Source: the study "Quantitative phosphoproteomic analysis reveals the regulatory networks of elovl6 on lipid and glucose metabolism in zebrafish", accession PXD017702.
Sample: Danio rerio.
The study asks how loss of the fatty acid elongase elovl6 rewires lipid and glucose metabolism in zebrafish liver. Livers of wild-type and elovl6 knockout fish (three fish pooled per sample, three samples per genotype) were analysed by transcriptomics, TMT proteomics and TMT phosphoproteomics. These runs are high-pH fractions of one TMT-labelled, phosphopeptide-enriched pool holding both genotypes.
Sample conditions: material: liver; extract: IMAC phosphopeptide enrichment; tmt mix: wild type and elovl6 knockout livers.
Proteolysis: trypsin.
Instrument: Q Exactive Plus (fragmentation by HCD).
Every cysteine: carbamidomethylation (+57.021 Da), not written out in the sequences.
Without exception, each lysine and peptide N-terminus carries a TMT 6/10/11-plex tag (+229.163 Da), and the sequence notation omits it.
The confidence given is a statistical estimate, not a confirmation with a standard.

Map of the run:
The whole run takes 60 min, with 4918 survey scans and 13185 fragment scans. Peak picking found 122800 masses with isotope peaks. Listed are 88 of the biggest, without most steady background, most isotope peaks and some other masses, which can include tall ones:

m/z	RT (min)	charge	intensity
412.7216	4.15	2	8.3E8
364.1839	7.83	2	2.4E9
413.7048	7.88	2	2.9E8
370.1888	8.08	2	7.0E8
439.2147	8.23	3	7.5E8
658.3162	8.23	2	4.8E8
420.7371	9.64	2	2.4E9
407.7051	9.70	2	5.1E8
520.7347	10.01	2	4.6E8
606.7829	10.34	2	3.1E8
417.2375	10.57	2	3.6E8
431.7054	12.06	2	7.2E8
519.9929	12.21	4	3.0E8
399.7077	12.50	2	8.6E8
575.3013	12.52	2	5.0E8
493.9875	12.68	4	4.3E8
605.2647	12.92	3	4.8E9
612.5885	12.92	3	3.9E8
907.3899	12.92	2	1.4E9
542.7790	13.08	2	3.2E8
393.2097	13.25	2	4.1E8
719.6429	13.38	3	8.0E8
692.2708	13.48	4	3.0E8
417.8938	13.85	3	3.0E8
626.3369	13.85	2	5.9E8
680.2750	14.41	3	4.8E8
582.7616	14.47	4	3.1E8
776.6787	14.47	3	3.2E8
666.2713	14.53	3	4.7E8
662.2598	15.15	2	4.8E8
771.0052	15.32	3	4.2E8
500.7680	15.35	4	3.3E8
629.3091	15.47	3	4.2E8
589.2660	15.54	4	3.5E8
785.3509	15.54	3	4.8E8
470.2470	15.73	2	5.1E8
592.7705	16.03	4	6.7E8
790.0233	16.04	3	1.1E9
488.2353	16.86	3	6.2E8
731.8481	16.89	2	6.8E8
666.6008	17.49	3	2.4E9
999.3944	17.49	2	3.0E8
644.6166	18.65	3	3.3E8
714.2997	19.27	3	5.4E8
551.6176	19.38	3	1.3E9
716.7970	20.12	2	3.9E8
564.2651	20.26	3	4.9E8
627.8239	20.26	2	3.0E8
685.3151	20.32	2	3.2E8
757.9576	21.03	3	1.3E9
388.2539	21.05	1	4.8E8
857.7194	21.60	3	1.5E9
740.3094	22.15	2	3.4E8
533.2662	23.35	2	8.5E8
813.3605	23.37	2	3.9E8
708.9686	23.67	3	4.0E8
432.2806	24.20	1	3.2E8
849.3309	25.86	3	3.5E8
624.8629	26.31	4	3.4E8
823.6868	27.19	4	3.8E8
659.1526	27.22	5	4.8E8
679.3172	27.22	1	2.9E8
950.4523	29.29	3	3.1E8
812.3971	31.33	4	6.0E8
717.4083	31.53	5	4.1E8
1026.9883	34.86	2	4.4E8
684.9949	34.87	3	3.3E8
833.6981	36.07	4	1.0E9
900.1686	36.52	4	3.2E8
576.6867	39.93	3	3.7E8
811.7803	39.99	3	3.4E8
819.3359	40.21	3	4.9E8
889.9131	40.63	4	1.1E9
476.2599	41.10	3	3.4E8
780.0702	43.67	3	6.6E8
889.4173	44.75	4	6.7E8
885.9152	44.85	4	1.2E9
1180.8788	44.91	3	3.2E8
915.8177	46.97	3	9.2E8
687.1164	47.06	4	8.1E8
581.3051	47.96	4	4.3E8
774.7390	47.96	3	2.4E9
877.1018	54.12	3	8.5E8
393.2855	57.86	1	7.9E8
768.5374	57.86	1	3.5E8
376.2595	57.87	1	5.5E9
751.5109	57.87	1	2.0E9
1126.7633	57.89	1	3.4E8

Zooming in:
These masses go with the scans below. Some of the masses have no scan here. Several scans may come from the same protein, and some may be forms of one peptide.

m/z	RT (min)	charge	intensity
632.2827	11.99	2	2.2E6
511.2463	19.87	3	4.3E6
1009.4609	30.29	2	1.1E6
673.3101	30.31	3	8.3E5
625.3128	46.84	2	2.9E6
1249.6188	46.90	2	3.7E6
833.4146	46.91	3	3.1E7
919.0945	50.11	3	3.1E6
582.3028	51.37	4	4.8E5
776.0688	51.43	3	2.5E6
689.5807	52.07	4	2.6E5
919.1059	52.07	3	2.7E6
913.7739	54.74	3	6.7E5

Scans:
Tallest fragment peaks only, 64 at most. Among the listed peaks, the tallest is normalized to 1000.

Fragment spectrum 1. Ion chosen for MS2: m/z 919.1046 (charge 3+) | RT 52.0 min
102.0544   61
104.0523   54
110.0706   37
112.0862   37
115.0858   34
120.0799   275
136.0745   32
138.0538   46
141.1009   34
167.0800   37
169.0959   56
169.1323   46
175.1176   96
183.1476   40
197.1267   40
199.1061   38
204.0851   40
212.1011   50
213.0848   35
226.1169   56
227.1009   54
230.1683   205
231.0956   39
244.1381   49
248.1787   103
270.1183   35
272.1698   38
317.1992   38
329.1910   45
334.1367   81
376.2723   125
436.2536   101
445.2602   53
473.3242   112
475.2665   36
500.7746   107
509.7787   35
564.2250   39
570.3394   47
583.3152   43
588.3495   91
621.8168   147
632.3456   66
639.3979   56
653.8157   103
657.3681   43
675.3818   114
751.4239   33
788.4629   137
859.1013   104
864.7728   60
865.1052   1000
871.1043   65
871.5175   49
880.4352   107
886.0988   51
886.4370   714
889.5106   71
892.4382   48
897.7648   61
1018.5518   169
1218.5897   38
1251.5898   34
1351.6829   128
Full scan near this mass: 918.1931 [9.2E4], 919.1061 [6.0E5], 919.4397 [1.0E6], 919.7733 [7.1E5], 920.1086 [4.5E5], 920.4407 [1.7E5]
Annotation: 102.0544: immonium E, 104.0523: immonium M, 112.0862: immonium R-17, 120.0799: immonium F, 175.1176: y1, 230.1683: cleaved tag, 244.1381: y2-98, 317.1992: b1, 329.1910: y6-98^2, 334.1367: FAD internal, 475.2665: b3, 570.3394: b4-18, 588.3495: b4, 653.8157: y12-98^2, 657.3681: b5-18, 675.3818: b5, 788.4629: b6, 886.4370: p-98^3, 889.5106: b7, 897.7648: p-64^3, 1018.5518: b8, 1351.6829: b11
Proposed peptide: SGTLSITEFADMLSGNM(+15.99)SGIRS(+79.97)R
ID confidence: near certain, 98%
Source protein: Plectin isoform X20 (plecb, A0AC58HIG0)

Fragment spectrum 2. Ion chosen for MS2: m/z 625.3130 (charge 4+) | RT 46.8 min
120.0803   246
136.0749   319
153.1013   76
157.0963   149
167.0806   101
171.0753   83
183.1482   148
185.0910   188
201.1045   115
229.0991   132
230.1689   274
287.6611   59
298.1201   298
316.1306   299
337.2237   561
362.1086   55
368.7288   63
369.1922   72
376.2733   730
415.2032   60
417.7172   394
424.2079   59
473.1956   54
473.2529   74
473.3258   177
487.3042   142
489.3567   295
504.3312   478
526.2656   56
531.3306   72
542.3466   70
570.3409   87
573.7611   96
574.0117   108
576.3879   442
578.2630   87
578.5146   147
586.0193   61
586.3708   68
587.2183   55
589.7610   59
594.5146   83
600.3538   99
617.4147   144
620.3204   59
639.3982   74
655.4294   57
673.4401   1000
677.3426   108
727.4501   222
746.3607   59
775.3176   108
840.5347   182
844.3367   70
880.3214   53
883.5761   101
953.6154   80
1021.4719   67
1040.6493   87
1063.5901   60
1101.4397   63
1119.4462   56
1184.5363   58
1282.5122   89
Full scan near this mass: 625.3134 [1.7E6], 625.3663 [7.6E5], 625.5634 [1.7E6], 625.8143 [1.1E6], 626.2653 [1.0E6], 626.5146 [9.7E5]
Annotation: 120.0803: immonium F, 136.0749: immonium Y, 157.0963: SP-28 internal, 167.0806: SP-18 internal, 185.0910: SP internal, 201.1045: PM-28 internal, 229.0991: PM internal, 230.1689: cleaved tag, 298.1201: PMS-18 internal, 316.1306: PMS internal, 337.2237: y4^2, 376.2733: y1, 473.2529: b3-98, 489.3567: y2, 526.2656: PMSPI internal, 576.3879: y3, 620.3204: b4-98, 655.4294: y4-18, 673.4401: y4, 677.3426: b5-98, 775.3176: b5, 844.3367: b6-18, 883.5761: y6, 1119.4462: b9-18, 1282.5122: b10-18
Proposed peptide: SSS(+79.97)FGSTSSYPMSPIPSIK
ID confidence: toss-up, 40%
Competing matches: SS(+79.97)SFGSTSSYPMSPIPSIK (long shot, 35%); S(+79.97)SSFGSTSSYPMSPIPSIK (long shot, 10%)
The peaks do not settle the modification site.
Source protein: Plectin isoform X20 (plecb, A0AC58HIG0)

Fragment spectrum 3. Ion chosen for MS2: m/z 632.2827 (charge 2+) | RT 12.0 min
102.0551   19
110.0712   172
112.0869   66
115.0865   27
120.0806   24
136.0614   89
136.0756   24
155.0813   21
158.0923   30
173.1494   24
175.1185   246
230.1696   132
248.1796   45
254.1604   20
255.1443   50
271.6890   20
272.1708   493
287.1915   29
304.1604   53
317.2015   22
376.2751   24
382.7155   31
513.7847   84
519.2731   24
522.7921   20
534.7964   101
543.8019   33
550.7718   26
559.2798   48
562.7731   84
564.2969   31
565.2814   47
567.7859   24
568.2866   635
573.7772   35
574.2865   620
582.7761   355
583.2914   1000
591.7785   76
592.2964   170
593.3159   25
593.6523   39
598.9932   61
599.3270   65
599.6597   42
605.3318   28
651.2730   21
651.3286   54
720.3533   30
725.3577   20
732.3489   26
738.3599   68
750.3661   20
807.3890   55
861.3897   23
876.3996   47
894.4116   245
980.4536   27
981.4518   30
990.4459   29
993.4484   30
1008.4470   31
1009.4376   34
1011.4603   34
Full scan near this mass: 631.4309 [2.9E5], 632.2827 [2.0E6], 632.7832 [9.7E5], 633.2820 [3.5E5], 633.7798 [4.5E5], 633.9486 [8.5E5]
Annotation: 112.0869: immonium R-17, 136.0756: immonium Y, 158.0923: y1-17, 175.1185: y1, 230.1696: cleaved tag, 254.1604: y2-18, 255.1443: y2-17, 272.1708: y2, 287.1915: b1, 564.2969: b4, 583.2914: p-98^2, 651.3286: b5, 720.3533: b6-18, 738.3599: b6, 807.3890: b7-18, 894.4116: b8-98
Proposed peptide: GGGYSSSS(+79.97)PR
ID confidence: very likely, 95%
Source protein: MLLT1 super elongation complex subunit b isoform X1 (mllt1b, A0A8M2BIJ1)

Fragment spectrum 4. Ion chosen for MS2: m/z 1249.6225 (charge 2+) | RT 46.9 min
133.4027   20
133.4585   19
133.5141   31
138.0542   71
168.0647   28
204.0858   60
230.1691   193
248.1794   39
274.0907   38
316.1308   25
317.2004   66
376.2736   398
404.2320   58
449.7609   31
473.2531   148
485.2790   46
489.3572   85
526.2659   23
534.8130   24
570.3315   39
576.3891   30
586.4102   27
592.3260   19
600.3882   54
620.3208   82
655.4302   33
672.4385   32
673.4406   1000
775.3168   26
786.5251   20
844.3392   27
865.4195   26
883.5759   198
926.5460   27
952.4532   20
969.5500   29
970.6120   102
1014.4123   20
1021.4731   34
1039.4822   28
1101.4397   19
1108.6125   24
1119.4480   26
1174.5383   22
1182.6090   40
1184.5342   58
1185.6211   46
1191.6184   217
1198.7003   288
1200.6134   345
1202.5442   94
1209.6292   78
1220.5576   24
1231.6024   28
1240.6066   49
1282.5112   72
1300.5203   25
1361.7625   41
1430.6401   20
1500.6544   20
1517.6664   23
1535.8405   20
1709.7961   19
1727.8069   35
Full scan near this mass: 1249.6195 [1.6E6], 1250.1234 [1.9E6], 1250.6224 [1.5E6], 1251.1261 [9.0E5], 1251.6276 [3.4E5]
Annotation: 230.1691: cleaved tag, 316.1308: PMS internal, 317.2004: b1, 376.2736: y1, 404.2320: b2, 473.2531: b3-98, 489.3572: y2, 526.2659: PMSPI internal, 576.3891: y3, 620.3208: b4-98, 655.4302: y4-18, 673.4406: y4, 775.3168: b5, 786.5251: y5, 844.3392: b6-18, 865.4195: b7-98, 883.5759: y6, 952.4532: b8-98, 970.6120: y7, 1039.4822: b9-98, 1119.4480: b9-18, 1198.7003: y9, 1200.6134: p-98^2, 1202.5442: b10-98, 1240.6066: p-18^2, 1282.5112: b10-18, 1300.5203: b10, 1361.7625: y10, 1430.6401: b12-98, 1517.6664: b13-98, 1727.8069: b15-98
Proposed peptide: SSS(+79.97)FGSTSSYPMSPIPSIK
ID confidence: very likely, 95%
Source protein: Plectin isoform X20 (plecb, A0AC58HIG0)

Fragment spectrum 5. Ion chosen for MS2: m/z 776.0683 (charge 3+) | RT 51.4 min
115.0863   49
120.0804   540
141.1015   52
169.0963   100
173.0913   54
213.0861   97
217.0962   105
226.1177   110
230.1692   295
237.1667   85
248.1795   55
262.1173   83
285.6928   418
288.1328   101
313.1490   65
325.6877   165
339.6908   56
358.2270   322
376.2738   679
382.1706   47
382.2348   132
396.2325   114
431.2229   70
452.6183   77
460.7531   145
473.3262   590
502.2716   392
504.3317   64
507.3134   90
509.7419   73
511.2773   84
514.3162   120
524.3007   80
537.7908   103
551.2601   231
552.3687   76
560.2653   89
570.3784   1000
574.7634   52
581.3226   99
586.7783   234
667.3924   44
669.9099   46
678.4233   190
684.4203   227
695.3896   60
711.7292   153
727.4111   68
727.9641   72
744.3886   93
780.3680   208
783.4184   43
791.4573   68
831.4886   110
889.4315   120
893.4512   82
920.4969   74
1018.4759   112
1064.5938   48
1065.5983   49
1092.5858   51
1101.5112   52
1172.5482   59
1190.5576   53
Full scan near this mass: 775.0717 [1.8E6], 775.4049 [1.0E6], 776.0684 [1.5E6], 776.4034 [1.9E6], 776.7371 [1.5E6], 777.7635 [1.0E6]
Annotation: 120.0804: immonium F, 173.0913: TA internal, 230.1692: cleaved tag, 237.1667: y2^2, 262.1173: FN internal, 285.6928: y3^2, 358.2270: b1, 376.2738: y1, 473.3262: y2, 524.3007: b3-98, 552.3687: y3-18, 570.3784: y3, 581.3226: b4-98, 667.3924: y4-17, 684.4203: y4, 791.4573: b6-98, 831.4886: y5, 889.4315: b6, 920.4969: b7-98, 1018.4759: b7, 1092.5858: b9-98, 1101.5112: b8-18, 1172.5482: b9-18, 1190.5576: b9
Proposed peptide: QPS(+79.97)GPLETAFSAFNPPK
ID confidence: near certain, 99%
Source protein: Si:ch73-173p19.1 (si:ch73-173p19.1, E7FGB9)

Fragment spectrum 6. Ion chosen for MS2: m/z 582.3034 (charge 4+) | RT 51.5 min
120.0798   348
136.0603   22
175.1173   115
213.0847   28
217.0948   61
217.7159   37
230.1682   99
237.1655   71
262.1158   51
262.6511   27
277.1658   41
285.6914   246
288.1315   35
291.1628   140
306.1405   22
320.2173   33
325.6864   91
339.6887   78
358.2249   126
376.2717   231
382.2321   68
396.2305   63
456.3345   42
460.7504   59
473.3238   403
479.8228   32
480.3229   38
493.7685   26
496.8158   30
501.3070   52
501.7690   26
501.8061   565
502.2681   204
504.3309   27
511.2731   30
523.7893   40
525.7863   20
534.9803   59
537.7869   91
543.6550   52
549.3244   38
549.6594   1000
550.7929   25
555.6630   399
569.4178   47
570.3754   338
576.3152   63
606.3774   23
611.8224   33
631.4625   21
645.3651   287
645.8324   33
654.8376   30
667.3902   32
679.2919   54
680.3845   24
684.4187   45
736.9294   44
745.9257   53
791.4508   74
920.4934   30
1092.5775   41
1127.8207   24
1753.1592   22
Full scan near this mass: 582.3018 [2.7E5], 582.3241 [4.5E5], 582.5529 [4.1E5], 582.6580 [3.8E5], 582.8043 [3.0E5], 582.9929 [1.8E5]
The same neutral mass as scan 5, at another charge and at about the same time. Recurring here: that scan's b1, y1, y2, y2^2, y3, y3^2 and y4.
Annotation: 120.0798: immonium F, 230.1682: cleaved tag, 237.1655: y2^2, 285.6914: y3^2, 288.1315: AFS-18 internal, 306.1405: AFS internal, 358.2249: b1, 376.2717: y1, 473.3238: y2, 570.3754: y3, 667.3902: y4-17, 679.2919: b4, 684.4187: y4, 791.4508: b6-98, 920.4934: b7-98, 1092.5775: b9-98
Proposed peptide: QPS(+79.97)GPLETAFSAFNPPK
ID confidence: near certain, 99%
Source protein: Si:ch73-173p19.1 (si:ch73-173p19.1, E7FGB9)

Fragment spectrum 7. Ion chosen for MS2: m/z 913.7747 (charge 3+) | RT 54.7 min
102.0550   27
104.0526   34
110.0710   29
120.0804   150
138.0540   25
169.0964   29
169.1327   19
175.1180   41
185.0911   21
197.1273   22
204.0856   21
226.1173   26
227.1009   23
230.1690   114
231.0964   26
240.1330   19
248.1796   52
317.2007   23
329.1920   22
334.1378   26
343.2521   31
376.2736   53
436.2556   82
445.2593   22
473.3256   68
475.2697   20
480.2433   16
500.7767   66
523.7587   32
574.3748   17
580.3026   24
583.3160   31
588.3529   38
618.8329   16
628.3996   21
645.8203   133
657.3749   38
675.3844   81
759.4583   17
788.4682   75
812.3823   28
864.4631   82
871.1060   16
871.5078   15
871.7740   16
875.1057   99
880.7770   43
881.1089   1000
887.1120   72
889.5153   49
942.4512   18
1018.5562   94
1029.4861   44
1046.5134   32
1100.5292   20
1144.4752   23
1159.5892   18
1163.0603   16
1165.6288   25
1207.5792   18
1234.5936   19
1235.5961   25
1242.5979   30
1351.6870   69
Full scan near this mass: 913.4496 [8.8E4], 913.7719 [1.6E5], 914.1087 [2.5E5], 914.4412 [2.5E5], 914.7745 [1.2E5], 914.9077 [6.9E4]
Against scan 1, this peptide measures about 15.99 Da lighter. Recurring here: that scan's b3, b4, b5, b6, b7, b8, b11 and y1.
Annotation: 102.0550: immonium E, 104.0526: immonium M, 120.0804: immonium F, 175.1180: y1, 230.1690: cleaved tag, 231.0964: TE internal, 317.2007: b1, 329.1920: y6-98^2, 334.1378: FAD internal, 475.2697: b3, 480.2433: y9-98^2, 523.7587: y10-98^2, 580.3026: y11-98^2, 588.3529: b4, 645.8203: y12-98^2, 657.3749: b5-18, 675.3844: b5, 788.4682: b6, 812.3823: y15-98^2, 871.5078: b7-18, 881.1089: p-98^3, 889.5153: b7, 1018.5562: b8, 1046.5134: y10-98, 1159.5892: y11-98, 1163.0603: y22-98^2, 1165.6288: b9, 1351.6870: b11
Proposed peptide: SGTLSITEFADMLSGNMSGIRS(+79.97)R
ID confidence: likely, 75%
Competing matches: SGTLSITEFADMLSGNMS(+79.97)GIRSR (long shot, 20%)
The peaks do not settle the modification site.
Source protein: Plectin isoform X20 (plecb, A0AC58HIG0)

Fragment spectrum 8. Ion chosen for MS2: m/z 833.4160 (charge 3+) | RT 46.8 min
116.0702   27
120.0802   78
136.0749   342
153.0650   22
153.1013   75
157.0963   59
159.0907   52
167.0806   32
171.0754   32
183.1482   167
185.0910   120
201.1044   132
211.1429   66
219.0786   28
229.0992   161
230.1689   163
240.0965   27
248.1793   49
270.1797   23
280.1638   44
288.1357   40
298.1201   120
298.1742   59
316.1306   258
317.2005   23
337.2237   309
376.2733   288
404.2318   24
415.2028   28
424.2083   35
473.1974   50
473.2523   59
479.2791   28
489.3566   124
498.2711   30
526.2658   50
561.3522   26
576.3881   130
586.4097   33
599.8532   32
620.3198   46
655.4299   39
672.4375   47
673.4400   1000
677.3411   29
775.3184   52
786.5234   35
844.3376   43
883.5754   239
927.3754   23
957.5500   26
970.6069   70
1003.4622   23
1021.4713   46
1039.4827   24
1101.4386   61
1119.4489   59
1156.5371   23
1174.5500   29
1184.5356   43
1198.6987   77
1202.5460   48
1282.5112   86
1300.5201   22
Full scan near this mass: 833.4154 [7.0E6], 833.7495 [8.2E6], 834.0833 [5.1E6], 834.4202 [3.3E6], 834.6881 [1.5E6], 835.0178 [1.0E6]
The same neutral mass as scan 4, in a different charge state and at about the same time. Shared peaks include scan 4's y1, y2, y3, y4, y5, y6, y7 and y9.
Annotation: 120.0802: immonium F, 136.0749: immonium Y, 157.0963: SP-28 internal, 167.0806: SP-18 internal, 183.1482: PI-28 internal, 185.0910: SP internal, 201.1044: PM-28 internal, 211.1429: PI internal, 219.0786: MS internal, 229.0992: PM internal, 230.1689: cleaved tag, 280.1638: SPI-18 internal, 298.1201: PMS-18 internal, 298.1742: SPI internal, 316.1306: PMS internal, 317.2005: b1, 337.2237: y4^2, 376.2733: y1, 404.2318: b2, 473.2523: b3-98, 489.3566: y2, 526.2658: PMSPI internal, 576.3881: y3, 599.8532: y9^2, 620.3198: b4-98, 655.4299: y4-18, 673.4400: y4, 677.3411: b5-98, 775.3184: b5, 786.5234: y5, 844.3376: b6-18, 883.5754: y6, 970.6069: y7, 1039.4827: b9-98, 1119.4489: b9-18, 1198.6987: y9, 1202.5460: b10-98, 1282.5112: b10-18, 1300.5201: b10
Proposed peptide: SSS(+79.97)FGSTSSYPMSPIPSIK
ID confidence: very likely, 95%
Source protein: Plectin isoform X20 (plecb, A0AC58HIG0)

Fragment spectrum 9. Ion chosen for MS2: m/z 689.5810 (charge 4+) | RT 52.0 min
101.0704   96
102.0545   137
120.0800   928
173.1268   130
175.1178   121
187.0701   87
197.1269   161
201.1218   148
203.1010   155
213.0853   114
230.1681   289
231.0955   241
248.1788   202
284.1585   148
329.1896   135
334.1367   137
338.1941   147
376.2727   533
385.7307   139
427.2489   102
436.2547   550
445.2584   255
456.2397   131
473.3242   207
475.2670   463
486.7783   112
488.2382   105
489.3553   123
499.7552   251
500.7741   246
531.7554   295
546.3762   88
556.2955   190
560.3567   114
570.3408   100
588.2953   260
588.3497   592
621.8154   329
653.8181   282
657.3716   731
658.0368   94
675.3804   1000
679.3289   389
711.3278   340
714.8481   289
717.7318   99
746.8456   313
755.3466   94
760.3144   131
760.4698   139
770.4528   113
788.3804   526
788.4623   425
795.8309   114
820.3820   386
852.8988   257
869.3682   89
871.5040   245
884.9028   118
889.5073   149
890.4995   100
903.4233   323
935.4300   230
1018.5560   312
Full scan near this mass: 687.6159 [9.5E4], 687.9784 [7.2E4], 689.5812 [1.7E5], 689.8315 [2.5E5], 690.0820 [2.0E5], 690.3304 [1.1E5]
The same neutral mass as scan 1, at another charge and at about the same time. A modification may sit on another residue here, which would move the fragments between the two sites. The peaks in common include that scan's b3, b4, b5, b6, b7, b8 and y1.
Annotation: 102.0545: immonium E, 120.0800: immonium F, 173.1268: LS-28 internal, 175.1178: y1, 187.0701: AD internal, 201.1218: LS internal, 203.1010: TE-28 internal, 213.0853: TE-18 internal, 230.1681: cleaved tag, 231.0955: TE internal, 329.1896: y6-98^2, 334.1367: FAD internal, 475.2670: b3, 560.3567: a4, 570.3408: b4-18, 588.3497: b4, 653.8181: y12-98^2, 657.3716: b5-18, 675.3804: b5, 711.3278: y13-98^2, 746.8456: y14-98^2, 755.3466: y6, 760.3144: y13^2, 760.4698: a6, 770.4528: b6-18, 788.4623: b6, 795.8309: y14^2, 820.3820: y15-98^2, 869.3682: y15^2, 871.5040: b7-18, 884.9028: y16-98^2, 889.5073: b7, 935.4300: y17-98^2, 1018.5560: b8
Proposed peptide: SGTLSITEFADM(+15.99)LSGNMSGIRS(+79.97)R
ID confidence: near certain, 98%
Source protein: Plectin isoform X20 (plecb, A0AC58HIG0)

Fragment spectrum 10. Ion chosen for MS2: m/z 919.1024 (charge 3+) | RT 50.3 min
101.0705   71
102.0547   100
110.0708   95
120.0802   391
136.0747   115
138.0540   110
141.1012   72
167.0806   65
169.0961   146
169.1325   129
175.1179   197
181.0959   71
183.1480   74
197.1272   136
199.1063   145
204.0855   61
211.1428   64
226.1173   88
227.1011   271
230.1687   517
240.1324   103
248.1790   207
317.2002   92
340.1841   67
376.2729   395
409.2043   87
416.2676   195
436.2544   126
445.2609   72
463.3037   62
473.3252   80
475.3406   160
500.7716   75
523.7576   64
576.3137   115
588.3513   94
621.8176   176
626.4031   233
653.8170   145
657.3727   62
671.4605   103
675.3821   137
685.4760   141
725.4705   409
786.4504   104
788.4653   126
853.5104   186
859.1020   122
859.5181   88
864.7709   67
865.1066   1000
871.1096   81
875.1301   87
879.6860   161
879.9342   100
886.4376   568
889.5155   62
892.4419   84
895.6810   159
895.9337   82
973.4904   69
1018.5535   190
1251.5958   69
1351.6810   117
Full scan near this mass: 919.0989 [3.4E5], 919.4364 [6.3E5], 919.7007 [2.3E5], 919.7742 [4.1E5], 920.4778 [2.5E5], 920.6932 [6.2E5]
The same precursor as scan 1, but 2 min earlier. A modification may sit on another residue here, which would move the fragments between the two sites. Shared peaks include scan 1's b1, b4, b5, b6, b7, b8, b11 and y1.
Annotation: 102.0547: immonium E, 120.0802: immonium F, 175.1179: y1, 230.1687: cleaved tag, 317.2002: b1, 523.7576: y10-98^2, 588.3513: b4, 653.8170: y12-98^2, 657.3727: b5-18, 675.3821: b5, 788.4653: b6, 886.4376: p-98^3, 889.5155: b7, 1018.5535: b8, 1351.6810: b11
Proposed peptide: SGTLSITEFADM(+15.99)LSGNMSGIRS(+79.97)R
ID confidence: likely, 80%
Competing matches: SGTLSITEFADM(+15.99)LSGNMS(+79.97)GIRSR (long shot, 10%)
The peaks do not settle the modification site.
Source protein: Plectin isoform X20 (plecb, A0AC58HIG0)

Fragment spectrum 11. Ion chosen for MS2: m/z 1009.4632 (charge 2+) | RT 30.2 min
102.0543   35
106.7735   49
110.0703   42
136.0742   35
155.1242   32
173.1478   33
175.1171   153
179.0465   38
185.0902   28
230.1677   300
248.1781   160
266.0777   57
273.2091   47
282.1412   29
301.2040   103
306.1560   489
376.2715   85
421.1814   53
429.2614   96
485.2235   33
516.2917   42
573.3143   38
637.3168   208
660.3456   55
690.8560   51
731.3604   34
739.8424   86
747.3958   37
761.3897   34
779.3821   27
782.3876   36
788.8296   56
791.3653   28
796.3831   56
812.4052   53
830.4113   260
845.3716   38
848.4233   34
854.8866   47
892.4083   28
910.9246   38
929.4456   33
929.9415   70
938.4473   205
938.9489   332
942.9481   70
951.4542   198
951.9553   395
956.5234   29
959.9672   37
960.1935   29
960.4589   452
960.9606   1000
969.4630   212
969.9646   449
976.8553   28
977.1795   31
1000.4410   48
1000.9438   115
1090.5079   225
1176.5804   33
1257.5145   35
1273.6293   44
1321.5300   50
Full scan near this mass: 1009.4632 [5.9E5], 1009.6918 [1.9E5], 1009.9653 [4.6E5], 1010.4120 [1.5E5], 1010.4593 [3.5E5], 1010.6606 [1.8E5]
Annotation: 102.0543: immonium E, 175.1171: y1, 230.1677: cleaved tag, 273.2091: a1, 301.2040: b1, 306.1560: y2, 421.1814: y3, 429.2614: b2, 516.2917: b3, 573.3143: b4, 660.3456: b5, 761.3897: b6, 791.3653: y6, 830.4113: b7-98, 892.4083: y7, 960.4589: p-98^2, 960.9606: p-98^2 iso1, 1000.4410: p-18^2, 1000.9438: p-17^2, 1090.5079: y9, 1257.5145: y10
Proposed peptide: AQSGSTS(+79.97)PTTQLEDMR
ID confidence: near certain, 98%
Source protein: G-protein coupled receptor family C group 5 member C (gprc5c, A7MBX2)

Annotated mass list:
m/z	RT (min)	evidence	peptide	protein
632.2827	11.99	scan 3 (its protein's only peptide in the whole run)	GGGYSSSS(+79.97)PR	mllt1b (rests on one peptide)
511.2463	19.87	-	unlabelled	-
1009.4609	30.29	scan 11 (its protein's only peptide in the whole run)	AQSGSTS(+79.97)PTTQLEDMR	gprc5c (rests on one peptide)
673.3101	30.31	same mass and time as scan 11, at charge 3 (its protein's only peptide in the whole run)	AQSGSTS(+79.97)PTTQLEDMR	gprc5c (rests on one peptide)
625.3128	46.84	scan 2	SSS(+79.97)FGSTSSYPMSPIPSIK (site uncertain)	plecb
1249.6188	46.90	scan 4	SSS(+79.97)FGSTSSYPMSPIPSIK	plecb
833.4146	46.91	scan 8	SSS(+79.97)FGSTSSYPMSPIPSIK	plecb
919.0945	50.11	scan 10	SGTLSITEFADM(+15.99)LSGNMSGIRS(+79.97)R (site uncertain)	plecb
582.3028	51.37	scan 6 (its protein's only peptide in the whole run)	QPS(+79.97)GPLETAFSAFNPPK	si:ch73-173p19.1 (rests on one peptide)
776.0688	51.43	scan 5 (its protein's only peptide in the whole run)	QPS(+79.97)GPLETAFSAFNPPK	si:ch73-173p19.1 (rests on one peptide)
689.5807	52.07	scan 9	SGTLSITEFADM(+15.99)LSGNMSGIRS(+79.97)R	plecb
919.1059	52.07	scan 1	SGTLSITEFADMLSGNM(+15.99)SGIRS(+79.97)R	plecb
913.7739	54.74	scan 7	SGTLSITEFADMLSGNMSGIRS(+79.97)R (site uncertain)	plecb

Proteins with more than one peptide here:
- Scans 1, 2, 4, 7, 8, 9 and 10: 2 peptides of Plectin isoform X20 (plecb, A0AC58HIG0). These scans cover residues 4234-4275 of its 4542 residues.